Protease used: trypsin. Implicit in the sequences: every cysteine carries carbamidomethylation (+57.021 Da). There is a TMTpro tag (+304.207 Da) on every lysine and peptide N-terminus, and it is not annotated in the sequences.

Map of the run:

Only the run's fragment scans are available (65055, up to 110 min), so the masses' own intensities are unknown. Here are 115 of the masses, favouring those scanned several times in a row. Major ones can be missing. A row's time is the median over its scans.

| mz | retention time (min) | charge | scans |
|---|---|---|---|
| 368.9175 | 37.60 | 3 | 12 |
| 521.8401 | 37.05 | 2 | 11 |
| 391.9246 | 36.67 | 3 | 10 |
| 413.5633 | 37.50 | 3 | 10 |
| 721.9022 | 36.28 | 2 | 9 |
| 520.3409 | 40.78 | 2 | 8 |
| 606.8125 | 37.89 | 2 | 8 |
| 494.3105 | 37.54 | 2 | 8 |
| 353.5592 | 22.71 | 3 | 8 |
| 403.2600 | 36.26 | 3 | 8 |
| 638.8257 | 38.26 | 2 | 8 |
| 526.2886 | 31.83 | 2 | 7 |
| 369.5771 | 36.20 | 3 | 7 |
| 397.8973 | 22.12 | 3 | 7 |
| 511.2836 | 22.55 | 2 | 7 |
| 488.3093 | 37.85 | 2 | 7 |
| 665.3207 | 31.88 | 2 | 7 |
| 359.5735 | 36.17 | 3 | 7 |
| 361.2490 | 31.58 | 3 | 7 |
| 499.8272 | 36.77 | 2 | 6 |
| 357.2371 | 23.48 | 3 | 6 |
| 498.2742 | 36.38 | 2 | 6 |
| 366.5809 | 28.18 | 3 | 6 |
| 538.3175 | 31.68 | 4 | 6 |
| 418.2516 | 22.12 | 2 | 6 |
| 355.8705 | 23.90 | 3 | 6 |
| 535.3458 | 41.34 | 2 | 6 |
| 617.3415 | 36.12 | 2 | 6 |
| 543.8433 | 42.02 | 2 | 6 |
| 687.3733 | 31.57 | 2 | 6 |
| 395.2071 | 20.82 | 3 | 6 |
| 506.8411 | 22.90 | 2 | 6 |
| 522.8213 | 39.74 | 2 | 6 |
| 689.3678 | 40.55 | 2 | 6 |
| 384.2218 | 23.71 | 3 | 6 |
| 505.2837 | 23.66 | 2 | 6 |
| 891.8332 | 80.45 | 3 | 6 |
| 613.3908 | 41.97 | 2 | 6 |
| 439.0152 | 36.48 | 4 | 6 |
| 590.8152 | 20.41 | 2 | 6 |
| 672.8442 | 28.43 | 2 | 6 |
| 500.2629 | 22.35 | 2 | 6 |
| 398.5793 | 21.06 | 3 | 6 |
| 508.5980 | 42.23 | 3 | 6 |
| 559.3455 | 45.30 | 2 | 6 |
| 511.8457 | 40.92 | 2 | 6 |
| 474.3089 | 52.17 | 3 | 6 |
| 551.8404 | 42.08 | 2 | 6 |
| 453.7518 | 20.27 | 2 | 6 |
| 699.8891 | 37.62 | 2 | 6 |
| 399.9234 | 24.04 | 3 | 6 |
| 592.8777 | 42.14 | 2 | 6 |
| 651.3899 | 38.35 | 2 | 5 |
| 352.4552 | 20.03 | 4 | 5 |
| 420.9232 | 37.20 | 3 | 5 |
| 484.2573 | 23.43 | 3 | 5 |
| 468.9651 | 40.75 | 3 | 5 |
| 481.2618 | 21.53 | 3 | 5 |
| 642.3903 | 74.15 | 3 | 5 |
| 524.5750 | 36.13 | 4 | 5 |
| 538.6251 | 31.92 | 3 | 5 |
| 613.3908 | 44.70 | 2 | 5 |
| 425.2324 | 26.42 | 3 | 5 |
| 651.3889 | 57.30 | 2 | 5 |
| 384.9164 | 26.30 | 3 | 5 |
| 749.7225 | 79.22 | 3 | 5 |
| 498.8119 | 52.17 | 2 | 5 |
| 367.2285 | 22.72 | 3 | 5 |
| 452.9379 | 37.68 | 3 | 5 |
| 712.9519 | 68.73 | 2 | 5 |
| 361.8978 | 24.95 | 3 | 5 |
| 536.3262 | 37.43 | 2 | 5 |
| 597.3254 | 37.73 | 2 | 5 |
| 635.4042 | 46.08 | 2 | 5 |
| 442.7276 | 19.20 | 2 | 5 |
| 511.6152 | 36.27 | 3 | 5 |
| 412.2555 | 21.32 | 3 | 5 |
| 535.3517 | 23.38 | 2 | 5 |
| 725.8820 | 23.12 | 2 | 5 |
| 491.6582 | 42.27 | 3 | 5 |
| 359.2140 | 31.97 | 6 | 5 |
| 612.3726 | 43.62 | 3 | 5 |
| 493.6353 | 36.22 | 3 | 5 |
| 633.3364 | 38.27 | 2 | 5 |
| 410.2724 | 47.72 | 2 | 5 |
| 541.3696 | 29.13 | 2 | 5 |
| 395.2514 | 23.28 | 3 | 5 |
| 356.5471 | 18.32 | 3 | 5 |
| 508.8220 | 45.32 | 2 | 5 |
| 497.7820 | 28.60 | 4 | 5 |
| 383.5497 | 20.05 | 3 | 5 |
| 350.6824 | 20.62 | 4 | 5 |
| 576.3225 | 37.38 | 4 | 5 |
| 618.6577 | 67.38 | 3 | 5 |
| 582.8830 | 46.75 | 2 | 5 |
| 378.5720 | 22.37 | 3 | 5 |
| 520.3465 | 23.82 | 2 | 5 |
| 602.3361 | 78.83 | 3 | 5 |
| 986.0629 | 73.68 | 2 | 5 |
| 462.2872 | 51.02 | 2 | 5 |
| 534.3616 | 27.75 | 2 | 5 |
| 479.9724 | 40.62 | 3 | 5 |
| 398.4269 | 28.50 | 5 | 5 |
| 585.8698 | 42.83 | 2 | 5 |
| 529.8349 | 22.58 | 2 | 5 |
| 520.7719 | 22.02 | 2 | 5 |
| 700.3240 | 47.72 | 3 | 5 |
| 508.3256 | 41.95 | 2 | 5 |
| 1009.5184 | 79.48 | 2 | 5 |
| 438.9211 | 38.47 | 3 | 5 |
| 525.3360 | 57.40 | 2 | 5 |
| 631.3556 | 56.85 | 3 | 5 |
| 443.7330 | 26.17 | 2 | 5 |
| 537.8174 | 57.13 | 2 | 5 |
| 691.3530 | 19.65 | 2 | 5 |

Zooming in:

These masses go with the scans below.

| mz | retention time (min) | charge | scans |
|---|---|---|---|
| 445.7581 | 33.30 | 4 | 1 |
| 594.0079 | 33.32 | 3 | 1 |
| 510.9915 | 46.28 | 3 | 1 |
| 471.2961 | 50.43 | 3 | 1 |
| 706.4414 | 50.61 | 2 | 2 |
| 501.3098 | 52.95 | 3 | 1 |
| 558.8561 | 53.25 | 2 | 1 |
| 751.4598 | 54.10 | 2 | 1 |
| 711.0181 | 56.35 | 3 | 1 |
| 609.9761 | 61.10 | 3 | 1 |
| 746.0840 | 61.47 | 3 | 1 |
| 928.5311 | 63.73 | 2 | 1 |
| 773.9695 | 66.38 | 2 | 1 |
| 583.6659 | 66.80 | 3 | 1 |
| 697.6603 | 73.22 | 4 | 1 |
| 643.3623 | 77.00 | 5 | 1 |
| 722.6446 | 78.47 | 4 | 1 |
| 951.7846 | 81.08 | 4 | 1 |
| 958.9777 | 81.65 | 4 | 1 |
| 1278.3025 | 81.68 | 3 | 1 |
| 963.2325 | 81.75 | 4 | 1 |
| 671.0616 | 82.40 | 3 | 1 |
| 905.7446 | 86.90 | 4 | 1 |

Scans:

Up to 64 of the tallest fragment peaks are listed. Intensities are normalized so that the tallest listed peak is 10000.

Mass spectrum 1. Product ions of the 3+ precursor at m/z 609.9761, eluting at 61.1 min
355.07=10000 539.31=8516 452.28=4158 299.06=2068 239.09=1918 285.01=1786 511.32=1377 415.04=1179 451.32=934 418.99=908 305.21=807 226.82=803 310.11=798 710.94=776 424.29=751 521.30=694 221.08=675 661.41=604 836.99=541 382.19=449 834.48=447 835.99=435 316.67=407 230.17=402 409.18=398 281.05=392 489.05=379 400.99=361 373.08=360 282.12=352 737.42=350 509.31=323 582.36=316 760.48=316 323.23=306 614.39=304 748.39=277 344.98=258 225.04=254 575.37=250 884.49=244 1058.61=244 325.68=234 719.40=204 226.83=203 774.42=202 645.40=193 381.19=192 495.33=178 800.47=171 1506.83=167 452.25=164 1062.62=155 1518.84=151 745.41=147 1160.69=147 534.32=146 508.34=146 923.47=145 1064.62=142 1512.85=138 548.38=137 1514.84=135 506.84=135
Leading candidate: M[Oxidation]PTMAAMCYK (fairly confident)
Marked peaks:
355.07=10000[?] 539.31=8516[?] 452.28=4158[?] 299.06=2068[?] 239.09=1918[?] 285.01=1786[?] 511.32=1377[?] 415.04=1179[?] 451.32=934[y1] 418.99=908[?] 305.21=807[intact tag] 226.82=803[?] 310.11=798[?] 710.94=776[?] 424.29=751[?] 521.30=694[a2] 221.08=675[?] 661.41=604[?] 836.99=541[?] 382.19=449[?] 834.48=447[?] 835.99=435[?] 316.67=407[?] 230.17=402[?] 409.18=398[?] 281.05=392[?] 489.05=379[?] 400.99=361[?] 373.08=360[?] 282.12=352[?] 737.42=350[?] 509.31=323[?] 582.36=316[?] 760.48=316[?] 323.23=306[?] 614.39=304[y2] 748.39=277[?] 344.98=258[?] 225.04=254[?] 575.37=250[?] 884.49=244[?] 1058.61=244[?] 325.68=234[?] 719.40=204[?] 226.83=203[?] 774.42=202[y3] 645.40=193[?] 381.19=192[?] 495.33=178[?] 800.47=171[?] 1506.83=167[?] 452.25=164[b1] 1062.62=155[?] 1518.84=151[?] 745.41=147[?] 1160.69=147[?] 534.32=146[?] 508.34=146[?] 923.47=145[b6] 1064.62=142[?] 1512.85=138[?] 548.38=137[?] 1514.84=135[?] 506.84=135[?]

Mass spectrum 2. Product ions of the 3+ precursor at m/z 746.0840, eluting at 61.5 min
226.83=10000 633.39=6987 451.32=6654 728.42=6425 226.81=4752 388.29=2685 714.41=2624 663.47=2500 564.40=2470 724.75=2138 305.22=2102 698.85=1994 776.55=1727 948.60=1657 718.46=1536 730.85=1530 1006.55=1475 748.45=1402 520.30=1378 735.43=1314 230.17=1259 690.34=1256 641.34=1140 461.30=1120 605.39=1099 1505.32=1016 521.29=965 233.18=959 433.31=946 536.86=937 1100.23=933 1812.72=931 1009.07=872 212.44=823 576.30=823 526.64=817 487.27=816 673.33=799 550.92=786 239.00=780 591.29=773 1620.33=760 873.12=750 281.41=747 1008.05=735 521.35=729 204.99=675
Leading candidate: M[Oxidation]VTFHTNHGDIVIK (confident)
Marked peaks:
226.83=10000[?] 633.39=6987[?] 451.32=6654[y1] 728.42=6425[?] 226.81=4752[?] 388.29=2685[?] 714.41=2624[?] 663.47=2500[y3] 564.40=2470[y2] 724.75=2138[precursor-CH4SO^3] 305.22=2102[intact tag] 698.85=1994[?] 776.55=1727[y4] 948.60=1657[y6] 718.46=1536[?] 730.85=1530[b10^2] 1006.55=1475[?] 748.45=1402[?] 520.30=1378[?] 735.43=1314[b4-CH4SO] 230.17=1259[?] 690.34=1256[?] 641.34=1140[?] 461.30=1120[?] 605.39=1099[?] 1505.32=1016[?] 521.29=965[?] 233.18=959[?] 433.31=946[y1-H2O] 536.86=937[?] 1100.23=933[?] 1812.72=931[?] 1009.07=872[?] 212.44=823[?] 576.30=823[b7^2] 526.64=817[?] 487.27=816[?] 673.33=799[b9^2] 550.92=786[?] 239.00=780[?] 591.29=773[?] 1620.33=760[?] 873.12=750[?] 281.41=747[?] 1008.05=735[?] 521.35=729[?] 204.99=675[?]

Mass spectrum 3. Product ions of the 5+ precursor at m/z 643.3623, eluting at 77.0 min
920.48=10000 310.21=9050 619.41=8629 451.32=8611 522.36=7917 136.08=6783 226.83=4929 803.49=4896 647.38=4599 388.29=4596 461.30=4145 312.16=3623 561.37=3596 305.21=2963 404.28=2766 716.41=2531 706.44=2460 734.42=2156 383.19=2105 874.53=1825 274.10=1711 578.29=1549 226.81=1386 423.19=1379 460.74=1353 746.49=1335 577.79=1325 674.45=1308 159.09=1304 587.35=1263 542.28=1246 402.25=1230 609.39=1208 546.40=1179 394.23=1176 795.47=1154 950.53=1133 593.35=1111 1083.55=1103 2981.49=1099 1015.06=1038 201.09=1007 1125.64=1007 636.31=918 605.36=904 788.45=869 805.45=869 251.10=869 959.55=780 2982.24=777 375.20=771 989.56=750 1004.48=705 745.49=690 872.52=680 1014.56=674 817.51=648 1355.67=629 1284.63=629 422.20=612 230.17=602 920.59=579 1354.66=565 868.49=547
Leading candidate: VGWSADYAEALKQPVDAPSPAK (confident)
Marked peaks:
920.48=10000[b6] 310.21=9050[y3^2] 619.41=8629[y3] 451.32=8611[y1] 522.36=7917[y2] 136.08=6783[imm. Y] 226.83=4929[?] 803.49=4896[y5] 647.38=4599[b3] 388.29=4596[?] 461.30=4145[b2] 312.16=3623[internal PVD] 561.37=3596[internal KQ] 305.21=2963[intact tag] 404.28=2766[b1] 716.41=2531[b4-H2O] 706.44=2460[y4] 734.42=2156[b4] 383.19=2105[internal PVDA] 874.53=1825[y6] 274.10=1711[internal SAD] 578.29=1549[?] 226.81=1386[?] 423.19=1379[?] 460.74=1353[?] 746.49=1335[?] 577.79=1325[?] 674.45=1308[internal LKQ] 159.09=1304[imm. W] 587.35=1263[?] 542.28=1246[?] 402.25=1230[y5^2] 609.39=1208[?] 546.40=1179[internal LK] 394.23=1176[?] 795.47=1154[?] 950.53=1133[b12^2] 593.35=1111[y9^2] 1083.55=1103[b7] 2981.49=1099[?] 1015.06=1038[b13^2 isotope] 201.09=1007[internal AE] 1125.64=1007[?] 636.31=918[?] 605.36=904[?] 788.45=869[?] 805.45=869[b5] 251.10=869[?] 959.55=780[?] 2982.24=777[?] 375.20=771[?] 989.56=750[y7] 1004.48=705[?] 745.49=690[internal ALKQ] 872.52=680[?] 1014.56=674[b13^2] 817.51=648[?] 1355.67=629[b10 isotope] 1284.63=629[?] 422.20=612[?] 230.17=602[?] 920.59=579[?] 1354.66=565[b10] 868.49=547[?]

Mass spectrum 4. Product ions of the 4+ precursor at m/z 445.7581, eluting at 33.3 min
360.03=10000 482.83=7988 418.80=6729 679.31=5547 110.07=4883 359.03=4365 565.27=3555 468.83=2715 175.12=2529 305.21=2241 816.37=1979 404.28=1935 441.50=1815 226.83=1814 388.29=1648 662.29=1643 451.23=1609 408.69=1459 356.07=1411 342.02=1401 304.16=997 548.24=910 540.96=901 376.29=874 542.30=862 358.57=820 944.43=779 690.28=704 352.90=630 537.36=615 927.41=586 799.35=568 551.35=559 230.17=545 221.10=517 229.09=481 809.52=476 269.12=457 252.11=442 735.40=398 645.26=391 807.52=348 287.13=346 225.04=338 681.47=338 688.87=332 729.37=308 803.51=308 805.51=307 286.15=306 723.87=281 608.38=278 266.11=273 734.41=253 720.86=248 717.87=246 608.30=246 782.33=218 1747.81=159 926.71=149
Leading candidate: VKQHNNFER (confident)
Marked peaks:
360.03=10000[?] 482.83=7988[b3^2] 418.80=6729[b2^2] 679.31=5547[y5] 110.07=4883[imm. H] 359.03=4365[?] 565.27=3555[y4] 468.83=2715[?] 175.12=2529[y1] 305.21=2241[intact tag] 816.37=1979[y6] 404.28=1935[b1] 441.50=1815[precursor-NH3^4] 226.83=1814[?] 388.29=1648[?] 662.29=1643[y5-NH3] 451.23=1609[y3] 408.69=1459[y6^2] 356.07=1411[?] 342.02=1401[?] 304.16=997[y2] 548.24=910[y4-NH3] 540.96=901[?] 376.29=874[a1] 542.30=862[?] 358.57=820[?] 944.43=779[y7] 690.28=704[?] 352.90=630[?] 537.36=615[?] 927.41=586[y7-NH3] 799.35=568[y6-NH3] 551.35=559[b4^2] 230.17=545[?] 221.10=517[?] 229.09=481[internal NN] 809.52=476[?] 269.12=457[?] 252.11=442[internal HN] 735.40=398[?] 645.26=391[?] 807.52=348[?] 287.13=346[y2-NH3] 225.04=338[?] 681.47=338[?] 688.87=332[y8^2] 729.37=308[?] 803.51=308[?] 805.51=307[?] 286.15=306[y2-H2O] 723.87=281[?] 608.38=278[b5^2] 266.11=273[?] 734.41=253[?] 720.86=248[?] 717.87=246[?] 608.30=246[?] 782.33=218[?] 1747.81=159[?] 926.71=149[?]

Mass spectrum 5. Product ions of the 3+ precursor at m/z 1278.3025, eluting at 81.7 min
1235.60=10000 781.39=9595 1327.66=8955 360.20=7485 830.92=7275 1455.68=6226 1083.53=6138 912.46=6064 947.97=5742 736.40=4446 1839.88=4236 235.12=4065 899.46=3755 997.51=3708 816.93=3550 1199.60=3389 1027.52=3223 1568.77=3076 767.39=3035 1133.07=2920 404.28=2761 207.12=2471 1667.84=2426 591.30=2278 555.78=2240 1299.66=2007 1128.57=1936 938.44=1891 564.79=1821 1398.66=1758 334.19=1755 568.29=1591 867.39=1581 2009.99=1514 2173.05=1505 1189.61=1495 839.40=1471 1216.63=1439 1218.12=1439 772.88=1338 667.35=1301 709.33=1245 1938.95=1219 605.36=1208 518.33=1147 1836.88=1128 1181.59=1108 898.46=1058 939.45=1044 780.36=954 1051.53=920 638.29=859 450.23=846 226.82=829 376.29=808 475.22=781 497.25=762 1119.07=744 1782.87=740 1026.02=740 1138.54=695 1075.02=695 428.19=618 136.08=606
Leading candidate: VNSMYQTAQPHVYAVGDVIGYPSLASAAYDQGR (confident)
Marked peaks:
1235.60=10000[y12] 781.39=9595[b11^2] 1327.66=8955[b9] 360.20=7485[y3] 830.92=7275[b12^2] 1455.68=6226[y14] 1083.53=6138[b17^2] 912.46=6064[b13^2] 947.97=5742[b14^2] 736.40=4446[b4] 1839.88=4236[y18] 235.12=4065[internal PH] 899.46=3755[b5] 997.51=3708[b15^2] 816.93=3550[?] 1199.60=3389[b8] 1027.52=3223[b6] 1568.77=3076[y15] 767.39=3035[?] 1133.07=2920[b18^2] 404.28=2761[b1] 207.12=2471[internal PH-CO] 1667.84=2426[y16] 591.30=2278[?] 555.78=2240[?] 1299.66=2007[b21^2] 1128.57=1936[b7] 938.44=1891[y9] 564.79=1821[?] 1398.66=1758[y13] 334.19=1755[internal PHV] 568.29=1591[internal PHVYA] 867.39=1581[y8] 2009.99=1514[y20] 2173.05=1505[y21] 1189.61=1495[b19^2] 839.40=1471[?] 1216.63=1439[?] 1218.12=1439[b20^2] 772.88=1338[b11-NH3^2] 667.35=1301[internal PHVYAV] 709.33=1245[y6] 1938.95=1219[y19] 605.36=1208[b3] 518.33=1147[b2] 1836.88=1128[?] 1181.59=1108[b8-H2O] 898.46=1058[?] 939.45=1044[b14-NH3^2] 780.36=954[y7] 1051.53=920[?] 638.29=859[y5] 450.23=846[?] 226.82=829[?] 376.29=808[a1] 475.22=781[y4] 497.25=762[internal PHVY] 1119.07=744[?] 1782.87=740[y17] 1026.02=740[b16^2] 1138.54=695[y11] 1075.02=695[b17-NH3^2] 428.19=618[?] 136.08=606[imm. Y]

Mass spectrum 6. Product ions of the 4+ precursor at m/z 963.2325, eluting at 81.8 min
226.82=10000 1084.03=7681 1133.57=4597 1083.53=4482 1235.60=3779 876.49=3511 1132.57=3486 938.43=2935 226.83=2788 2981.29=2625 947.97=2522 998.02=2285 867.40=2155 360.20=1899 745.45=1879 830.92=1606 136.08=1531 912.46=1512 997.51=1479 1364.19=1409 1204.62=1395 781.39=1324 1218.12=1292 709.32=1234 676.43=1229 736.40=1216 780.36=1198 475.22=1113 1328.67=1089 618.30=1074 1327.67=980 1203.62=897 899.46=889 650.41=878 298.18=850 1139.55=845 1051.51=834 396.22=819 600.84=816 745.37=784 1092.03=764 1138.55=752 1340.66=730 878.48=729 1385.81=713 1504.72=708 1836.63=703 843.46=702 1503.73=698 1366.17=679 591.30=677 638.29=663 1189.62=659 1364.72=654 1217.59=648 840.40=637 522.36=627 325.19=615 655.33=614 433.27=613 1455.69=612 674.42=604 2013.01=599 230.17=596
Leading candidate: VNSMYQTAQPHVYAVGDVIGYP[Oxidation]SLASAAYDQGR selected as M+1 (fairly confident)
Marked peaks:
226.82=10000[?] 1084.03=7681[b17^2 isotope] 1133.57=4597[?] 1083.53=4482[b17^2] 1235.60=3779[?] 876.49=3511[?] 1132.57=3486[?] 938.43=2935[y9] 226.83=2788[?] 2981.29=2625[?] 947.97=2522[b14^2] 998.02=2285[b15^2 isotope] 867.40=2155[y8] 360.20=1899[y3] 745.45=1879[?] 830.92=1606[b12^2] 136.08=1531[imm. Y] 912.46=1512[b13^2] 997.51=1479[b15^2] 1364.19=1409[?] 1204.62=1395[?] 781.39=1324[b11^2] 1218.12=1292[b20^2] 709.32=1234[y6] 676.43=1229[?] 736.40=1216[b4] 780.36=1198[y7] 475.22=1113[y4] 1328.67=1089[b9 isotope] 618.30=1074[?] 1327.67=980[b9] 1203.62=897[?] 899.46=889[b5] 650.41=878[?] 298.18=850[?] 1139.55=845[y11 isotope] 1051.51=834[y10] 396.22=819[?] 600.84=816[?] 745.37=784[?] 1092.03=764[?] 1138.55=752[y11] 1340.66=730[?] 878.48=729[?] 1385.81=713[?] 1504.72=708[?] 1836.63=703[?] 843.46=702[?] 1503.73=698[?] 1366.17=679[?] 591.30=677[?] 638.29=663[y5] 1189.62=659[b19^2] 1364.72=654[?] 1217.59=648[?] 840.40=637[?] 522.36=627[?] 325.19=615[?] 655.33=614[?] 433.27=613[?] 1455.69=612[?] 674.42=604[?] 2013.01=599[?] 230.17=596[?]

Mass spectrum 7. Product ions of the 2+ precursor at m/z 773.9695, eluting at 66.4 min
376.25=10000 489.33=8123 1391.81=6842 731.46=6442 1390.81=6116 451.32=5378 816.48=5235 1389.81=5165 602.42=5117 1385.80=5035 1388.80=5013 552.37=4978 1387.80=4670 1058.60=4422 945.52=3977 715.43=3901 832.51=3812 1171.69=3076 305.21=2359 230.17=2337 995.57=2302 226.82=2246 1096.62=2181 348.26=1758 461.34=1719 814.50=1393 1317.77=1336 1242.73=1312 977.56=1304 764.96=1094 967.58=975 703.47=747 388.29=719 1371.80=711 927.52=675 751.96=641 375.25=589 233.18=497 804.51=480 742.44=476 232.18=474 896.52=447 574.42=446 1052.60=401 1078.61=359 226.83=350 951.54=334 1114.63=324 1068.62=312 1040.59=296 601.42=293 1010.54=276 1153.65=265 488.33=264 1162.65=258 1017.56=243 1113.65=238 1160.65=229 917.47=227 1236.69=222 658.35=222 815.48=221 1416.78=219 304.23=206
Leading candidate: AILETYTK (confident)
Marked peaks:
376.25=10000[b1] 489.33=8123[b2] 1391.81=6842[?] 731.46=6442[b4] 1390.81=6116[?] 451.32=5378[y1] 816.48=5235[y4] 1389.81=5165[?] 602.42=5117[b3] 1385.80=5035[?] 1388.80=5013[?] 552.37=4978[y2] 1387.80=4670[?] 1058.60=4422[y6] 945.52=3977[y5] 715.43=3901[y3] 832.51=3812[b5] 1171.69=3076[y7] 305.21=2359[intact tag] 230.17=2337[?] 995.57=2302[b6] 226.82=2246[?] 1096.62=2181[b7] 348.26=1758[a1] 461.34=1719[a2] 814.50=1393[b5-H2O] 1317.77=1336[?] 1242.73=1312[?] 977.56=1304[b6-H2O] 764.96=1094[precursor-H2O^2] 967.58=975[a6] 703.47=747[a4] 388.29=719[?] 1371.80=711[?] 927.52=675[y5-H2O] 751.96=641[?] 375.25=589[?] 233.18=497[?] 804.51=480[a5] 742.44=476[?] 232.18=474[?] 896.52=447[?] 574.42=446[a3] 1052.60=401[?] 1078.61=359[b7-H2O] 226.83=350[?] 951.54=334[?] 1114.63=324[?] 1068.62=312[a7] 1040.59=296[y6-H2O] 601.42=293[?] 1010.54=276[?] 1153.65=265[?] 488.33=264[?] 1162.65=258[?] 1017.56=243[?] 1113.65=238[?] 1160.65=229[?] 917.47=227[?] 1236.69=222[?] 658.35=222[?] 815.48=221[?] 1416.78=219[?] 304.23=206[?]

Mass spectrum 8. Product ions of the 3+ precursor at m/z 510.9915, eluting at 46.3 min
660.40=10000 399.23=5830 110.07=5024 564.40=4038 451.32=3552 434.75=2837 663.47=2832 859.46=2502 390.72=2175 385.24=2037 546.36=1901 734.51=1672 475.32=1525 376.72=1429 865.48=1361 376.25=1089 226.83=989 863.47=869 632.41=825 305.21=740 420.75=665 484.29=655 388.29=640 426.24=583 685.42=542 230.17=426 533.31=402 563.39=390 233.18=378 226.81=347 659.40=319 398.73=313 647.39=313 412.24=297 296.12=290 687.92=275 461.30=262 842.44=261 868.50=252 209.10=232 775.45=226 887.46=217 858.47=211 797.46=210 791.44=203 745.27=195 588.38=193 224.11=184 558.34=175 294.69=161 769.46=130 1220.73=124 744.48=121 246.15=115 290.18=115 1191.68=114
Leading candidate: AVANHAVLK (confident)
Marked peaks:
660.40=10000[b4] 399.23=5830[b5^2] 110.07=5024[imm. H] 564.40=4038[y2] 451.32=3552[y1] 434.75=2837[b6^2] 663.47=2832[y3] 859.46=2502[?] 390.72=2175[b5-NH3^2] 385.24=2037[?] 546.36=1901[b3] 734.51=1672[y4] 475.32=1525[b2] 376.72=1429[?] 865.48=1361[?] 376.25=1089[b1] 226.83=989[?] 863.47=869[?] 632.41=825[a4] 305.21=740[intact tag] 420.75=665[?] 484.29=655[b7^2] 388.29=640[?] 426.24=583[b6-NH3^2] 685.42=542[?] 230.17=426[?] 533.31=402[?] 563.39=390[?] 233.18=378[?] 226.81=347[?] 659.40=319[?] 398.73=313[?] 647.39=313[?] 412.24=297[?] 296.12=290[?] 687.92=275[?] 461.30=262[?] 842.44=261[?] 868.50=252[b6] 209.10=232[internal HA] 775.45=226[?] 887.46=217[?] 858.47=211[?] 797.46=210[b5] 791.44=203[?] 745.27=195[?] 588.38=193[?] 224.11=184[?] 558.34=175[?] 294.69=161[?] 769.46=130[a5] 1220.73=124[?] 744.48=121[?] 246.15=115[?] 290.18=115[?] 1191.68=114[?]

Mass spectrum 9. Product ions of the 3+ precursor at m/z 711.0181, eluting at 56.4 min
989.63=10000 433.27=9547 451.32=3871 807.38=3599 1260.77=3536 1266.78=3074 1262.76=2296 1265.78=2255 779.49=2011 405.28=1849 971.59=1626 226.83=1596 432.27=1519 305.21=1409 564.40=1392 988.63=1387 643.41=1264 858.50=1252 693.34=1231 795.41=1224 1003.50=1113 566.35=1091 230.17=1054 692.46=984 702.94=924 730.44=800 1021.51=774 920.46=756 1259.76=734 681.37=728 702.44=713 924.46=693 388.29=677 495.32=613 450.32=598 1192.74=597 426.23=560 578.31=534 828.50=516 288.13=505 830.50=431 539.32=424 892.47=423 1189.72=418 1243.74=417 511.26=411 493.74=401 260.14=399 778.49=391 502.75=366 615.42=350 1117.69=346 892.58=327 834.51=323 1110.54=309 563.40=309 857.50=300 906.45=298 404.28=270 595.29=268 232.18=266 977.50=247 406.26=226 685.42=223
Leading candidate: TGDDNITWENDDK (confident)
Marked peaks:
989.63=10000[?] 433.27=9547[?] 451.32=3871[y1] 807.38=3599[b5] 1260.77=3536[?] 1266.78=3074[?] 1262.76=2296[?] 1265.78=2255[?] 779.49=2011[?] 405.28=1849[?] 971.59=1626[?] 226.83=1596[?] 432.27=1519[?] 305.21=1409[intact tag] 564.40=1392[?] 988.63=1387[?] 643.41=1264[?] 858.50=1252[?] 693.34=1231[b4] 795.41=1224[y4] 1003.50=1113[b7-H2O] 566.35=1091[y2] 230.17=1054[?] 692.46=984[?] 702.94=924[?] 730.44=800[?] 1021.51=774[b7] 920.46=756[b6] 1259.76=734[?] 681.37=728[y3] 702.44=713[?] 924.46=693[y5] 388.29=677[?] 495.32=613[?] 450.32=598[?] 1192.74=597[?] 426.23=560[?] 578.31=534[b3] 828.50=516[?] 288.13=505[?] 830.50=431[?] 539.32=424[?] 892.47=423[a6] 1189.72=418[?] 1243.74=417[?] 511.26=411[?] 493.74=401[?] 260.14=399[?] 778.49=391[?] 502.75=366[?] 615.42=350[?] 1117.69=346[?] 892.58=327[?] 834.51=323[?] 1110.54=309[y6] 563.40=309[?] 857.50=300[?] 906.45=298[y5-H2O] 404.28=270[?] 595.29=268[?] 232.18=266[?] 977.50=247[?] 406.26=226[b1] 685.42=223[?]
Likely co-fragmented peptide: QPLSQIK (2+, m/z 711.45): y2 (564.40), b3 (643.41), y3 (692.46), b4 (730.44), y4 (779.49), b5 (858.50), y5 (892.58), b6 (971.59), y6 (989.63)

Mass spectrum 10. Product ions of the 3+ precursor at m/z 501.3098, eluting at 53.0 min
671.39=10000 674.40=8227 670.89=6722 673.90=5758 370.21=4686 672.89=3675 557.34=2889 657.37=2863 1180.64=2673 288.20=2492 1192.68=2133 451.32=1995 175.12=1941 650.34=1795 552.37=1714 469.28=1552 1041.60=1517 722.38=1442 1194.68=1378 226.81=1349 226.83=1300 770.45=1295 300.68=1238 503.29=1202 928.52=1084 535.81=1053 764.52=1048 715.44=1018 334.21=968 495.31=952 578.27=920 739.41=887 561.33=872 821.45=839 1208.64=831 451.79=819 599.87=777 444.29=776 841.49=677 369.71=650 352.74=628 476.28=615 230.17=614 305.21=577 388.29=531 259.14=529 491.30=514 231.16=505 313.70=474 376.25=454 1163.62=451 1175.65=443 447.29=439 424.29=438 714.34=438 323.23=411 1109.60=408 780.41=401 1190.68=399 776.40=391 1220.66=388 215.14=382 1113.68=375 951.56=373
Leading candidate: RLSALGPGGLTR (tentative) / RISALGPGGLTR (tentative)
Marked peaks for the leading candidate:
671.39=10000[?] 674.40=8227[?] 670.89=6722[?] 673.90=5758[?] 370.21=4686[?] 672.89=3675[?] 557.34=2889[b9^2] 657.37=2863[y7] 1180.64=2673[?] 288.20=2492[?] 1192.68=2133[?] 451.32=1995[?] 175.12=1941[y1] 650.34=1795[?] 552.37=1714[?] 469.28=1552[?] 1041.60=1517[y11] 722.38=1442[?] 1194.68=1378[?] 226.81=1349[?] 226.83=1300[?] 770.45=1295[y8] 300.68=1238[y6^2] 503.29=1202[y5] 928.52=1084[y10] 535.81=1053[?] 764.52=1048[?] 715.44=1018[b4-NH3] 334.21=968[?] 495.31=952[precursor-H2O^3] 578.27=920[?] 739.41=887[?] 561.33=872[?] 821.45=839[?] 1208.64=831[?] 451.79=819[b6^2] 599.87=777[?] 444.29=776[?] 841.49=677[y9] 369.71=650[?] 352.74=628[?] 476.28=615[?] 230.17=614[?] 305.21=577[intact tag] 388.29=531[?] 259.14=529[y2-NH3] 491.30=514[?] 231.16=505[b1^2] 313.70=474[?] 376.25=454[?] 1163.62=451[?] 1175.65=443[?] 447.29=439[?] 424.29=438[?] 714.34=438[?] 323.23=411[?] 1109.60=408[?] 780.41=401[?] 1190.68=399[?] 776.40=391[?] 1220.66=388[?] 215.14=382[?] 1113.68=375[b9] 951.56=373[?]

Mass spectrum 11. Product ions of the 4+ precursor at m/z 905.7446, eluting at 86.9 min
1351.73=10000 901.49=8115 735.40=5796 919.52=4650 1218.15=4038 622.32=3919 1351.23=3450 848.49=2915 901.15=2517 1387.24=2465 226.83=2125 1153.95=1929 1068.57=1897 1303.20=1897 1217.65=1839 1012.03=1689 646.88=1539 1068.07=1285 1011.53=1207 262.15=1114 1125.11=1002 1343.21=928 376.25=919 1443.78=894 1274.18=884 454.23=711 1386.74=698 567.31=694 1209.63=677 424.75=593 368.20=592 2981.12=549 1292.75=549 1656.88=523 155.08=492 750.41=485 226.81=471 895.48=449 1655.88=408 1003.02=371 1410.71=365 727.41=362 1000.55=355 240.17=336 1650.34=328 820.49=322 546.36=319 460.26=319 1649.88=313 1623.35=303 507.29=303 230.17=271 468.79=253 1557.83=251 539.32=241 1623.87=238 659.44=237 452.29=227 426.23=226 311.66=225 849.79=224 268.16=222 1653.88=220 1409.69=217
Leading candidate: AMDLLAPGIGEIIGGSQREDNLEKLESR (fairly confident)
Marked peaks:
1351.73=10000[y22^2 isotope] 901.49=8115[precursor-NH3^4] 735.40=5796[b4] 919.52=4650[b6] 1218.15=4038[y19^2 isotope] 622.32=3919[b3] 1351.23=3450[y22^2] 848.49=2915[b5] 901.15=2517[y22^3] 1387.24=2465[?] 226.83=2125[?] 1153.95=1929[?] 1068.57=1897[y16^2 isotope] 1303.20=1897[?] 1217.65=1839[y19^2] 1012.03=1689[y15^2 isotope] 646.88=1539[y8^2] 1068.07=1285[y16^2] 1011.53=1207[y15^2] 262.15=1114[y2] 1125.11=1002[?] 1343.21=928[?] 376.25=919[b1] 1443.78=894[?] 1274.18=884[y20^2] 454.23=711[internal PGIGE] 1386.74=698[y23^2] 567.31=694[internal PGIGEI] 1209.63=677[?] 424.75=593[?] 368.20=592[?] 2981.12=549[?] 1292.75=549[y8] 1656.88=523[?] 155.08=492[internal PG] 750.41=485[?] 226.81=471[?] 895.48=449[?] 1655.88=408[?] 1003.02=371[y15-NH3^2] 1410.71=365[?] 727.41=362[?] 1000.55=355[?] 240.17=336[?] 1650.34=328[?] 820.49=322[a5] 546.36=319[?] 460.26=319[?] 1649.88=313[?] 1623.35=303[?] 507.29=303[b2] 230.17=271[?] 468.79=253[y5^2] 1557.83=251[?] 539.32=241[?] 1623.87=238[?] 659.44=237[?] 452.29=227[?] 426.23=226[?] 311.66=225[?] 849.79=224[y20^3] 268.16=222[internal PGI] 1653.88=220[?] 1409.69=217[?]

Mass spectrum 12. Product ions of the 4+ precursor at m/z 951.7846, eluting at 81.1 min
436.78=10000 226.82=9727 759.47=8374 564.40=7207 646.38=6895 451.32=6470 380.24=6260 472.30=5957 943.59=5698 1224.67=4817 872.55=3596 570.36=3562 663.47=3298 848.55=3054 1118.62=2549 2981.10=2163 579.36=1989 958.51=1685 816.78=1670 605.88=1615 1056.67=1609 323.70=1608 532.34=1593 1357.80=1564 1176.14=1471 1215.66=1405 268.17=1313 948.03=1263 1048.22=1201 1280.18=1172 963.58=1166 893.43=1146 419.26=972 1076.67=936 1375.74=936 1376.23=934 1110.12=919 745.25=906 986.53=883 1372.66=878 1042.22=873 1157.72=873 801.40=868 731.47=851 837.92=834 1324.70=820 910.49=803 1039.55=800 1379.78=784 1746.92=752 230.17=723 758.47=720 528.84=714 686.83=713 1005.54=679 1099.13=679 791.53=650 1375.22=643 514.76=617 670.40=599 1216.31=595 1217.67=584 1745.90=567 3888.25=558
Leading candidate: NLNILALTAEPNGKHTETSDIDGQVIK (confident)
Marked peaks:
436.78=10000[?] 226.82=9727[?] 759.47=8374[b4] 564.40=7207[y2] 646.38=6895[b3] 451.32=6470[y1] 380.24=6260[?] 472.30=5957[?] 943.59=5698[b6] 1224.67=4817[?] 872.55=3596[b5] 570.36=3562[?] 663.47=3298[y3] 848.55=3054[y5] 1118.62=2549[y15^2] 2981.10=2163[?] 579.36=1989[?] 958.51=1685[?] 816.78=1670[?] 605.88=1615[?] 1056.67=1609[b7] 323.70=1608[?] 532.34=1593[b2] 1357.80=1564[b10] 1176.14=1471[?] 1215.66=1405[y17-NH3^2] 268.17=1313[?] 948.03=1263[?] 1048.22=1201[?] 1280.18=1172[y18-NH3^2] 963.58=1166[y6] 893.43=1146[?] 419.26=972[b1] 1076.67=936[y7] 1375.74=936[?] 1376.23=934[?] 1110.12=919[y15-NH3^2] 745.25=906[?] 986.53=883[?] 1372.66=878[?] 1042.22=873[?] 1157.72=873[b8] 801.40=868[?] 731.47=851[a4] 837.92=834[?] 1324.70=820[?] 910.49=803[?] 1039.55=800[?] 1379.78=784[y10] 1746.92=752[y13] 230.17=723[?] 758.47=720[?] 528.84=714[?] 686.83=713[?] 1005.54=679[?] 1099.13=679[?] 791.53=650[y4] 1375.22=643[?] 514.76=617[?] 670.40=599[?] 1216.31=595[?] 1217.67=584[?] 1745.90=567[?] 3888.25=558[?]

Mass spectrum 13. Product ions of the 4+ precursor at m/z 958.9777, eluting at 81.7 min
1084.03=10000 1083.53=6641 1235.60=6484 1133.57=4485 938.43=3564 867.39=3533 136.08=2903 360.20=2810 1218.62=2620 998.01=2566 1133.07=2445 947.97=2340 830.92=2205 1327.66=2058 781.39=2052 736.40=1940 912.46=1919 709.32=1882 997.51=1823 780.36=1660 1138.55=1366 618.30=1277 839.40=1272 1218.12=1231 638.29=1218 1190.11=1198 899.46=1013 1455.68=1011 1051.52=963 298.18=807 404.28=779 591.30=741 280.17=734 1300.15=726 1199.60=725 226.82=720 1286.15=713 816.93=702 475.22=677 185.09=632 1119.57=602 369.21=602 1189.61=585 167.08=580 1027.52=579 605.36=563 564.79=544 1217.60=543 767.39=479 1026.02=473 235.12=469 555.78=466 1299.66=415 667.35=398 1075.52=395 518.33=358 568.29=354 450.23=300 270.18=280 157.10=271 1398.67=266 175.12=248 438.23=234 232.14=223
The same neutral mass as scan 5, at another charge and at about the same time. The peaks in common include that scan's y6, y7, y8, y9, y11, y12, y13 and y14.
Leading candidate: VNSMYQTAQPHVYAVGDVIGYPSLASAAYDQGR (confident)
Marked peaks:
1084.03=10000[b17^2 isotope] 1083.53=6641[b17^2] 1235.60=6484[y12] 1133.57=4485[b18^2 isotope] 938.43=3564[y9] 867.39=3533[y8] 136.08=2903[imm. Y] 360.20=2810[y3] 1218.62=2620[b20^2 isotope] 998.01=2566[b15^2 isotope] 1133.07=2445[b18^2] 947.97=2340[b14^2] 830.92=2205[b12^2] 1327.66=2058[b9] 781.39=2052[b11^2] 736.40=1940[b4] 912.46=1919[b13^2] 709.32=1882[y6] 997.51=1823[b15^2] 780.36=1660[y7] 1138.55=1366[y11] 618.30=1277[y12^2] 839.40=1272[?] 1218.12=1231[b20^2] 638.29=1218[y5] 1190.11=1198[b19^2 isotope] 899.46=1013[b5] 1455.68=1011[y14] 1051.52=963[y10] 298.18=807[internal PSL] 404.28=779[b1] 591.30=741[?] 280.17=734[internal PSL-H2O] 1300.15=726[b21^2 isotope] 1199.60=725[b8] 226.82=720[?] 1286.15=713[?] 816.93=702[?] 475.22=677[y4] 185.09=632[internal PS] 1119.57=602[?] 369.21=602[internal PSLA] 1189.61=585[b19^2] 167.08=580[internal PS-H2O] 1027.52=579[b6] 605.36=563[b3] 564.79=544[?] 1217.60=543[?] 767.39=479[?] 1026.02=473[b16^2] 235.12=469[internal PH] 555.78=466[?] 1299.66=415[b21^2] 667.35=398[internal PHVYAV] 1075.52=395[?] 518.33=358[b2] 568.29=354[internal PHVYA] 450.23=300[?] 270.18=280[internal VIG] 157.10=271[internal VG] 1398.67=266[y13] 175.12=248[y1] 438.23=234[?] 232.14=223[y2]

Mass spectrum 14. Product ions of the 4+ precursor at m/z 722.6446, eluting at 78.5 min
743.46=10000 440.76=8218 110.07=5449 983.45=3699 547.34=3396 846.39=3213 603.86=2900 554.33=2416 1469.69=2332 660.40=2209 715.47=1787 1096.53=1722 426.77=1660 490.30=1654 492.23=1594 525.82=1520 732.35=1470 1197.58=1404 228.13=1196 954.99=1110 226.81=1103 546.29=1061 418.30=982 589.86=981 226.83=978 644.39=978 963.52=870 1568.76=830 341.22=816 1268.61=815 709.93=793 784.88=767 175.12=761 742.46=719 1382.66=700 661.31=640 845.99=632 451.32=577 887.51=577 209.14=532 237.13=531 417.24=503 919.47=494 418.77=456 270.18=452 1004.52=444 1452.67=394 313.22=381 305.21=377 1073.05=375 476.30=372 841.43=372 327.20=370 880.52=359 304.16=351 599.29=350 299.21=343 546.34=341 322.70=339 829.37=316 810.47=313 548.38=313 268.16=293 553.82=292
Leading candidate: LEPVHVAGVLVSNATLHNADEIER (confident)
Marked peaks:
743.46=10000[b4] 440.76=8218[b5^2] 110.07=5449[imm. H] 983.45=3699[y8] 547.34=3396[b2] 846.39=3213[y7] 603.86=2900[b9^2] 554.33=2416[b8^2] 1469.69=2332[y13] 660.40=2209[b10^2] 715.47=1787[a4] 1096.53=1722[y9] 426.77=1660[?] 490.30=1654[b6^2] 492.23=1594[y8^2] 525.82=1520[b7^2] 732.35=1470[y6] 1197.58=1404[y10] 228.13=1196[internal VAG] 954.99=1110[y18^2] 226.81=1103[?] 546.29=1061[y4] 418.30=982[b1] 589.86=981[?] 226.83=978[?] 644.39=978[b3] 963.52=870[?] 1568.76=830[y14] 341.22=816[internal AGVL] 1268.61=815[y11] 709.93=793[b11^2] 784.88=767[y14^2] 175.12=761[y1] 742.46=719[?] 1382.66=700[y12] 661.31=640[y5] 845.99=632[b14^2] 451.32=577[?] 887.51=577[b15-H2O^2] 209.14=532[internal VH-CO] 237.13=531[internal VH] 417.24=503[y3] 919.47=494[y17^2] 418.77=456[?] 270.18=452[internal GVL] 1004.52=444[y19^2] 1452.67=394[y13-NH3] 313.22=381[?] 305.21=377[intact tag] 1073.05=375[y20^2] 476.30=372[?] 841.43=372[y15^2] 327.20=370[internal VAGV] 880.52=359[b5] 304.16=351[y2] 599.29=350[y10^2] 299.21=343[?] 546.34=341[?] 322.70=339[?] 829.37=316[y7-NH3] 810.47=313[b13^2] 548.38=313[?] 268.16=293[?] 553.82=292[?]

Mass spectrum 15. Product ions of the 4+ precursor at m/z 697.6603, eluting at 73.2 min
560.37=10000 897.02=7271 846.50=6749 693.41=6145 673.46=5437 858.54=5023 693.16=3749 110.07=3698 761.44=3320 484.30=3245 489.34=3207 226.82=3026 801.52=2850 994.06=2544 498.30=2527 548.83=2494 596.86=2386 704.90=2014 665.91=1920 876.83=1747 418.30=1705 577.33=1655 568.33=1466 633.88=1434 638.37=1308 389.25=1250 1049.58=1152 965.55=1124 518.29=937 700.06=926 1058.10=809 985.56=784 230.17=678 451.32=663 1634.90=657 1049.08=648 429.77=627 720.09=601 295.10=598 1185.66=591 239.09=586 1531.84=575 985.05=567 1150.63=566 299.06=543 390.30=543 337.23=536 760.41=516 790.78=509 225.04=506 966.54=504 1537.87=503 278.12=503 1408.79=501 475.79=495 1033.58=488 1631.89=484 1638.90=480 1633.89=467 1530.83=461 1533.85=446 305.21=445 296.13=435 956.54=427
Leading candidate: LAAIQGHTGIITDKEIELTR (confident)
Marked peaks:
560.37=10000[b3] 897.02=7271[y13^2] 846.50=6749[y12^2] 693.41=6145[precursor-NH3^4] 673.46=5437[b4] 858.54=5023[b6] 693.16=3749[precursor-H2O^4] 110.07=3698[imm. H] 761.44=3320[y10^2] 484.30=3245[?] 489.34=3207[b2] 226.82=3026[?] 801.52=2850[b5] 994.06=2544[y15^2] 498.30=2527[b7^2] 548.83=2494[b8^2] 596.86=2386[y7^2] 704.90=2014[y9^2] 665.91=1920[?] 876.83=1747[?] 418.30=1705[b1] 577.33=1655[b9^2] 568.33=1466[b9-H2O^2] 633.88=1434[b10^2] 638.37=1308[?] 389.25=1250[y3] 1049.58=1152[y16-NH3^2] 965.55=1124[y14^2] 518.29=937[y4] 700.06=926[?] 1058.10=809[y16^2] 985.56=784[y15-H2O^2 isotope] 230.17=678[?] 451.32=663[?] 1634.90=657[?] 1049.08=648[y16-H2O^2] 429.77=627[?] 720.09=601[?] 295.10=598[?] 1185.66=591[y19^2] 239.09=586[?] 1531.84=575[?] 985.05=567[y15-H2O^2] 1150.63=566[?] 299.06=543[?] 390.30=543[a1] 337.23=536[?] 760.41=516[y6] 790.78=509[y19^3] 225.04=506[?] 966.54=504[?] 1537.87=503[?] 278.12=503[internal GHT-H2O] 1408.79=501[y9] 475.79=495[?] 1033.58=488[?] 1631.89=484[?] 1638.90=480[?] 1633.89=467[?] 1530.83=461[?] 1533.85=446[?] 305.21=445[intact tag] 296.13=435[internal GHT] 956.54=427[y14-H2O^2]

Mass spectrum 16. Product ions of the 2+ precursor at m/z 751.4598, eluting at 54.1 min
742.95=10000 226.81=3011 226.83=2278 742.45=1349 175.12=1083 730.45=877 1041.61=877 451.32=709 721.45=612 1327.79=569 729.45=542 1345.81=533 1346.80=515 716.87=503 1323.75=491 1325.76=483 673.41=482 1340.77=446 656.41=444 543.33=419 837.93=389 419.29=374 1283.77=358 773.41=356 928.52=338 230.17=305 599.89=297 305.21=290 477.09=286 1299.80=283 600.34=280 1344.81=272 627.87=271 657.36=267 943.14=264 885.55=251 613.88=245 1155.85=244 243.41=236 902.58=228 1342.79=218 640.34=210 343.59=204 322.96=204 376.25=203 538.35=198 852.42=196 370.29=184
Leading candidate: RLSALGPGGLTR (tentative) / RISALGPGGLTR (tentative)
Marked peaks for the leading candidate:
742.95=10000[precursor-NH3^2] 226.81=3011[?] 226.83=2278[?] 742.45=1349[precursor-H2O^2] 175.12=1083[y1] 730.45=877[?] 1041.61=877[y11] 451.32=709[?] 721.45=612[?] 1327.79=569[b11] 729.45=542[?] 1345.81=533[?] 1346.80=515[?] 716.87=503[?] 1323.75=491[?] 1325.76=483[?] 673.41=482[?] 1340.77=446[?] 656.41=444[?] 543.33=419[?] 837.93=389[?] 419.29=374[?] 1283.77=358[?] 773.41=356[?] 928.52=338[y10] 230.17=305[?] 599.89=297[?] 305.21=290[intact tag] 477.09=286[?] 1299.80=283[?] 600.34=280[y6] 1344.81=272[?] 627.87=271[?] 657.36=267[y7] 943.14=264[?] 885.55=251[b6-NH3] 613.88=245[b10^2] 1155.85=244[?] 243.41=236[?] 902.58=228[b6] 1342.79=218[?] 640.34=210[y7-NH3] 343.59=204[?] 322.96=204[?] 376.25=203[?] 538.35=198[?] 852.42=196[?] 370.29=184[?]

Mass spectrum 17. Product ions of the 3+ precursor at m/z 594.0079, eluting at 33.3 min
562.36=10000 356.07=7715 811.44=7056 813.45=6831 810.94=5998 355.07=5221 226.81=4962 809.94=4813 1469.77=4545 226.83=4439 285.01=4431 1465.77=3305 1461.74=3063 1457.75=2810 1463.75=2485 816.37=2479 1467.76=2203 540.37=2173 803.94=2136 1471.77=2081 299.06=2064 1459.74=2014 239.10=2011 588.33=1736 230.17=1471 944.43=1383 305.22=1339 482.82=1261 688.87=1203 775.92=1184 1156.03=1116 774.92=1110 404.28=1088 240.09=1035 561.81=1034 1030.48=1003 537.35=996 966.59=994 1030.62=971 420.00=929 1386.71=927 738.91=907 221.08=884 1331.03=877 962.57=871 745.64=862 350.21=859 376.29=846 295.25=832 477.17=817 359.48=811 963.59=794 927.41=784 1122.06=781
The same neutral mass as scan 4, in a different charge state and at about the same time. Recurring here: that scan's b1, b3^2, y6, y7 and y8^2.
Leading candidate: VKQHNNFER (fairly confident)
Marked peaks:
562.36=10000[?] 356.07=7715[?] 811.44=7056[?] 813.45=6831[?] 810.94=5998[?] 355.07=5221[?] 226.81=4962[?] 809.94=4813[?] 1469.77=4545[?] 226.83=4439[?] 285.01=4431[?] 1465.77=3305[?] 1461.74=3063[?] 1457.75=2810[?] 1463.75=2485[?] 816.37=2479[y6] 1467.76=2203[?] 540.37=2173[?] 803.94=2136[?] 1471.77=2081[?] 299.06=2064[?] 1459.74=2014[?] 239.10=2011[?] 588.33=1736[precursor-NH3^3] 230.17=1471[?] 944.43=1383[y7] 305.22=1339[intact tag] 482.82=1261[b3^2] 688.87=1203[y8^2] 775.92=1184[?] 1156.03=1116[?] 774.92=1110[?] 404.28=1088[b1] 240.09=1035[?] 561.81=1034[?] 1030.48=1003[?] 537.35=996[?] 966.59=994[?] 1030.62=971[?] 420.00=929[?] 1386.71=927[?] 738.91=907[?] 221.08=884[?] 1331.03=877[?] 962.57=871[?] 745.64=862[?] 350.21=859[?] 376.29=846[a1] 295.25=832[?] 477.17=817[?] 359.48=811[?] 963.59=794[?] 927.41=784[y7-NH3] 1122.06=781[?]

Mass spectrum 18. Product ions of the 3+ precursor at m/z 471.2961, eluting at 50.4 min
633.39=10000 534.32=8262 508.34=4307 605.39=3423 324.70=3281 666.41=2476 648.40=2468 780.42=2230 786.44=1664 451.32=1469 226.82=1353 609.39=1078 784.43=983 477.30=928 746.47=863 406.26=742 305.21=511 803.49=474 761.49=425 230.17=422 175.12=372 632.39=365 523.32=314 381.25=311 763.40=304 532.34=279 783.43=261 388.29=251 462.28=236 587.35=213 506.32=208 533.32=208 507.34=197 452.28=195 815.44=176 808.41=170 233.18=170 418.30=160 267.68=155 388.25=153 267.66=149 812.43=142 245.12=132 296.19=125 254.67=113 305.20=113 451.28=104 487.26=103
Leading candidate: TAGVIGTGK (confident)
Marked peaks:
633.39=10000[b4] 534.32=8262[b3] 508.34=4307[y2] 605.39=3423[a4] 324.70=3281[y4-H2O^2] 666.41=2476[y4] 648.40=2468[y4-H2O] 780.42=2230[?] 786.44=1664[?] 451.32=1469[y1] 226.82=1353[?] 609.39=1078[y3] 784.43=983[?] 477.30=928[b2] 746.47=863[b5] 406.26=742[b1] 305.21=511[intact tag] 803.49=474[b6] 761.49=425[y5-H2O] 230.17=422[?] 175.12=372[?] 632.39=365[?] 523.32=314[?] 381.25=311[y5-H2O^2] 763.40=304[?] 532.34=279[?] 783.43=261[?] 388.29=251[?] 462.28=236[?] 587.35=213[?] 506.32=208[a3] 533.32=208[?] 507.34=197[?] 452.28=195[?] 815.44=176[?] 808.41=170[?] 233.18=170[?] 418.30=160[?] 267.68=155[?] 388.25=153[?] 267.66=149[?] 812.43=142[?] 245.12=132[?] 296.19=125[y3-H2O^2] 254.67=113[y2^2] 305.20=113[y3^2] 451.28=104[?] 487.26=103[?]

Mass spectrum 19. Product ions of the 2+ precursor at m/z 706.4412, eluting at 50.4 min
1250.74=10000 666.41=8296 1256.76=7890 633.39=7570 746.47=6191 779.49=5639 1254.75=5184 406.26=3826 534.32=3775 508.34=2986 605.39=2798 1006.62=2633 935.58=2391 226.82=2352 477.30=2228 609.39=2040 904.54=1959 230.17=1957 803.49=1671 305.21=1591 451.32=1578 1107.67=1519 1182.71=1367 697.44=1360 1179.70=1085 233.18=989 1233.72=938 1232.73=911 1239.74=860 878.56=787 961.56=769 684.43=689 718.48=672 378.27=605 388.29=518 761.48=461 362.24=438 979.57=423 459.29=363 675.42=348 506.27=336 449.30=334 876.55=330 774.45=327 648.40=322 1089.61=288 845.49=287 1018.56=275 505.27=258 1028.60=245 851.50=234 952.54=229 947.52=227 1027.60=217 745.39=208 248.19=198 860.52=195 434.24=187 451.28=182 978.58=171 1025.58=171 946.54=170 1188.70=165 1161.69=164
The same neutral mass as scan 18, at another charge and at about the same time. Recurring here: scan 18's b3, b4, b5, b6, y1, y2, y3 and y4.
Leading candidate: TAGVIGTGK (confident)
Marked peaks:
1250.74=10000[?] 666.41=8296[y4] 1256.76=7890[?] 633.39=7570[b4] 746.47=6191[b5] 779.49=5639[y5] 1254.75=5184[?] 406.26=3826[b1] 534.32=3775[b3] 508.34=2986[y2] 605.39=2798[a4] 1006.62=2633[y8] 935.58=2391[y7] 226.82=2352[?] 477.30=2228[b2] 609.39=2040[y3] 904.54=1959[b7] 230.17=1957[?] 803.49=1671[b6] 305.21=1591[intact tag] 451.32=1578[y1] 1107.67=1519[?] 1182.71=1367[?] 697.44=1360[precursor-H2O^2] 1179.70=1085[?] 233.18=989[?] 1233.72=938[?] 1232.73=911[?] 1239.74=860[?] 878.56=787[y6] 961.56=769[b8] 684.43=689[?] 718.48=672[a5] 378.27=605[a1] 388.29=518[?] 761.48=461[y5-H2O] 362.24=438[?] 979.57=423[?] 459.29=363[b2-H2O] 675.42=348[?] 506.27=336[?] 449.30=334[a2] 876.55=330[a7] 774.45=327[?] 648.40=322[y4-H2O] 1089.61=288[?] 845.49=287[?] 1018.56=275[?] 505.27=258[?] 1028.60=245[?] 851.50=234[?] 952.54=229[?] 947.52=227[?] 1027.60=217[?] 745.39=208[?] 248.19=198[?] 860.52=195[?] 434.24=187[?] 451.28=182[?] 978.58=171[?] 1025.58=171[?] 946.54=170[?] 1188.70=165[?] 1161.69=164[?]

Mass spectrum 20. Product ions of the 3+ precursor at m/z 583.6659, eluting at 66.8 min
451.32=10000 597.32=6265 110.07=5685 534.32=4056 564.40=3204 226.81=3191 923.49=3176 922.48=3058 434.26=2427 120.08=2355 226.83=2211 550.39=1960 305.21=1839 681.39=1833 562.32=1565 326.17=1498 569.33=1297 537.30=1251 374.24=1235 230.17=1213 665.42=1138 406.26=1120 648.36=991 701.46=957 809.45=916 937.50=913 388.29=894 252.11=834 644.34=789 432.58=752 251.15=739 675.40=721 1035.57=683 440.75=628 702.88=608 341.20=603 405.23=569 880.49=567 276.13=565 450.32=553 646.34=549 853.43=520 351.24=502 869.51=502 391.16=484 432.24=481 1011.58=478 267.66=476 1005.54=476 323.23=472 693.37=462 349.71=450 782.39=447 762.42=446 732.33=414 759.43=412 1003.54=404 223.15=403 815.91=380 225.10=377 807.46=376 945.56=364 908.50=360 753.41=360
Leading candidate: TQFQAGFDVK (confident)
Marked peaks:
451.32=10000[y1] 597.32=6265[?] 110.07=5685[?] 534.32=4056[b2] 564.40=3204[?] 226.81=3191[?] 923.49=3176[?] 922.48=3058[?] 434.26=2427[?] 120.08=2355[imm. F] 226.83=2211[?] 550.39=1960[y2] 305.21=1839[intact tag] 681.39=1833[b3] 562.32=1565[?] 326.17=1498[?] 569.33=1297[?] 537.30=1251[?] 374.24=1235[?] 230.17=1213[?] 665.42=1138[y3] 406.26=1120[b1] 648.36=991[?] 701.46=957[?] 809.45=916[b4] 937.50=913[b6] 388.29=894[?] 252.11=834[?] 644.34=789[?] 432.58=752[?] 251.15=739[?] 675.40=721[?] 1035.57=683[?] 440.75=628[?] 702.88=608[?] 341.20=603[?] 405.23=569[?] 880.49=567[b5] 276.13=565[internal AGF] 450.32=553[?] 646.34=549[?] 853.43=520[?] 351.24=502[?] 869.51=502[y5] 391.16=484[internal AGFD] 432.24=481[?] 1011.58=478[?] 267.66=476[?] 1005.54=476[?] 323.23=472[?] 693.37=462[?] 349.71=450[?] 782.39=447[?] 762.42=446[?] 732.33=414[?] 759.43=412[?] 1003.54=404[?] 223.15=403[?] 815.91=380[?] 225.10=377[?] 807.46=376[?] 945.56=364[?] 908.50=360[?] 753.41=360[?]

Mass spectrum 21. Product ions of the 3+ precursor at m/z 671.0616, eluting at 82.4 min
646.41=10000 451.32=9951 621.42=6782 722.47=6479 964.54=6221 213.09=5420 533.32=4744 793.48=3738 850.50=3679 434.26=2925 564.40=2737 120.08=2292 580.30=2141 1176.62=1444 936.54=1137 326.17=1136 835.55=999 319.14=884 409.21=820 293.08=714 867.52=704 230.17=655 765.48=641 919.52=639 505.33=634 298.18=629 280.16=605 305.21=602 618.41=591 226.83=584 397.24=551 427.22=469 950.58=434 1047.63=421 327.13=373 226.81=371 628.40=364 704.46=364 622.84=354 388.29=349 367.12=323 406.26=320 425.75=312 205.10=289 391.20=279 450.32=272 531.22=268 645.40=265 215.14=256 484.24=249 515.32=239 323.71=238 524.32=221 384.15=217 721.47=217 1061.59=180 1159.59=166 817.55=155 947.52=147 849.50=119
Leading candidate: EVLFGNPDITGIK (confident)
Marked peaks:
646.41=10000[b3] 451.32=9951[y1] 621.42=6782[y3] 722.47=6479[y4] 964.54=6221[b6] 213.09=5420[internal PD] 533.32=4744[b2] 793.48=3738[b4] 850.50=3679[b5] 434.26=2925[b1] 564.40=2737[y2] 120.08=2292[imm. F] 580.30=2141[?] 1176.62=1444[b8] 936.54=1137[a6] 326.17=1136[internal PDI] 835.55=999[y5] 319.14=884[internal FGN] 409.21=820[?] 293.08=714[?] 867.52=704[?] 230.17=655[?] 765.48=641[a4] 919.52=639[?] 505.33=634[a2] 298.18=629[?] 280.16=605[?] 305.21=602[intact tag] 618.41=591[a3] 226.83=584[?] 397.24=551[?] 427.22=469[internal PDIT] 950.58=434[y6] 1047.63=421[y7] 327.13=373[internal NPD] 226.81=371[?] 628.40=364[b3-H2O] 704.46=364[y4-H2O] 622.84=354[?] 388.29=349[?] 367.12=323[?] 406.26=320[a1] 425.75=312[?] 205.10=289[internal FG] 391.20=279[?] 450.32=272[?] 531.22=268[?] 645.40=265[?] 215.14=256[internal IT] 484.24=249[internal PDITG] 515.32=239[b2-H2O] 323.71=238[?] 524.32=221[y7^2] 384.15=217[internal GNPD] 721.47=217[?] 1061.59=180[b7] 1159.59=166[b8-NH3] 817.55=155[y5-H2O] 947.52=147[?] 849.50=119[?]

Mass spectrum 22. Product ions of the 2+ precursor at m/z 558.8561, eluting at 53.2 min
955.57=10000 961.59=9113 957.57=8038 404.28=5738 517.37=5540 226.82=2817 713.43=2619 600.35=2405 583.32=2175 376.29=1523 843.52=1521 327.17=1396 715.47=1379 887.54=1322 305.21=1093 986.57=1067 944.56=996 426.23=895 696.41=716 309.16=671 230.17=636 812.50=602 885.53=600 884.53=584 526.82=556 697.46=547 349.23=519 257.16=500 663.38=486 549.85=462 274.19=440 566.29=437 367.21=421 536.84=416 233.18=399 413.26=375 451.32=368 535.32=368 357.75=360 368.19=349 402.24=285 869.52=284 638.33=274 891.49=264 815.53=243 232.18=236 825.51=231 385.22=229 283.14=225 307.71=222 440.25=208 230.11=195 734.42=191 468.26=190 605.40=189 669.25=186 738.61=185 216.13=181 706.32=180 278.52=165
Leading candidate: VLPTQVR (fairly confident)
Marked peaks:
955.57=10000[?] 961.59=9113[?] 957.57=8038[?] 404.28=5738[b1] 517.37=5540[b2] 226.82=2817[?] 713.43=2619[y6] 600.35=2405[y5] 583.32=2175[y5-NH3] 376.29=1523[a1] 843.52=1521[b5] 327.17=1396[internal PTQ] 715.47=1379[b4] 887.54=1322[?] 305.21=1093[intact tag] 986.57=1067[?] 944.56=996[?] 426.23=895[internal PTQV] 696.41=716[y6-NH3] 309.16=671[internal PTQ-H2O] 230.17=636[?] 812.50=602[?] 885.53=600[?] 884.53=584[?] 526.82=556[?] 697.46=547[b4-H2O] 349.23=519[?] 257.16=500[y2-NH3] 663.38=486[?] 549.85=462[precursor-H2O^2] 274.19=440[y2] 566.29=437[?] 367.21=421[?] 536.84=416[?] 233.18=399[?] 413.26=375[?] 451.32=368[?] 535.32=368[?] 357.75=360[?] 368.19=349[?] 402.24=285[y3] 869.52=284[?] 638.33=274[?] 891.49=264[?] 815.53=243[a5] 232.18=236[?] 825.51=231[b5-H2O] 385.22=229[y3-NH3] 283.14=225[?] 307.71=222[?] 440.25=208[internal LPTQ] 230.11=195[?] 734.42=191[?] 468.26=190[?] 605.40=189[?] 669.25=186[?] 738.61=185[?] 216.13=181[?] 706.32=180[?] 278.52=165[?]

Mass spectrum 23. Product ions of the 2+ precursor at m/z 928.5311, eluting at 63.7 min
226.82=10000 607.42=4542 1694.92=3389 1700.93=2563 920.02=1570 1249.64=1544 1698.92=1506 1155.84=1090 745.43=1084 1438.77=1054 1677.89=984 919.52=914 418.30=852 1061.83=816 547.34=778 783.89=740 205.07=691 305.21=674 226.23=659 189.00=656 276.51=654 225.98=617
Leading candidate: IEQMLSQDKR (fairly confident)
Marked peaks:
226.82=10000[?] 607.42=4542[y2] 1694.92=3389[?] 1700.93=2563[?] 920.02=1570[precursor-NH3^2] 1249.64=1544[b8] 1698.92=1506[?] 1155.84=1090[?] 745.43=1084[?] 1438.77=1054[y9] 1677.89=984[?] 919.52=914[b5] 418.30=852[b1] 1061.83=816[?] 547.34=778[b2] 783.89=740[?] 205.07=691[?] 305.21=674[intact tag] 226.23=659[?] 189.00=656[?] 276.51=654[?] 225.98=617[?]

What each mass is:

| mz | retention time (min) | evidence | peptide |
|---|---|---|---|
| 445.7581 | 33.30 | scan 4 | VKQHNNFER |
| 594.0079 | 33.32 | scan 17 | VKQHNNFER |
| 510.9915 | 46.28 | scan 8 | AVANHAVLK |
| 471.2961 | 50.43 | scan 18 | TAGVIGTGK |
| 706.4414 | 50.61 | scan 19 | TAGVIGTGK |
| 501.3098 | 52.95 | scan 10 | RLSALGPGGLTR (I or L uncertain) |
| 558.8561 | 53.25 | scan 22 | VLPTQVR |
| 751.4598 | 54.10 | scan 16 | RLSALGPGGLTR (I or L uncertain) |
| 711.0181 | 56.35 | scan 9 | TGDDNITWENDDK |
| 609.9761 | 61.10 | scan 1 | M[Oxidation]PTMAAMCYK |
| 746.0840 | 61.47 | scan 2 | M[Oxidation]VTFHTNHGDIVIK |
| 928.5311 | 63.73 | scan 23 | IEQMLSQDKR |
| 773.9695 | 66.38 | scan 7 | AILETYTK |
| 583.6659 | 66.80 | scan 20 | TQFQAGFDVK |
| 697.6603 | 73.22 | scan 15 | LAAIQGHTGIITDKEIELTR |
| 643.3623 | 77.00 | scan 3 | VGWSADYAEALKQPVDAPSPAK |
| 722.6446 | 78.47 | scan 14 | LEPVHVAGVLVSNATLHNADEIER |
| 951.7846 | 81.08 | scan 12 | NLNILALTAEPNGKHTETSDIDGQVIK |
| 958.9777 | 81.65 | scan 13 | VNSMYQTAQPHVYAVGDVIGYPSLASAAYDQGR |
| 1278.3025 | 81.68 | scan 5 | VNSMYQTAQPHVYAVGDVIGYPSLASAAYDQGR |
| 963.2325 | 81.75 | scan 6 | VNSMYQTAQPHVYAVGDVIGYP[Oxidation]SLASAAYDQGR selected as M+1 |
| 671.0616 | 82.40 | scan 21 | EVLFGNPDITGIK |
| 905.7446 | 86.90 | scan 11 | AMDLLAPGIGEIIGGSQREDNLEKLESR |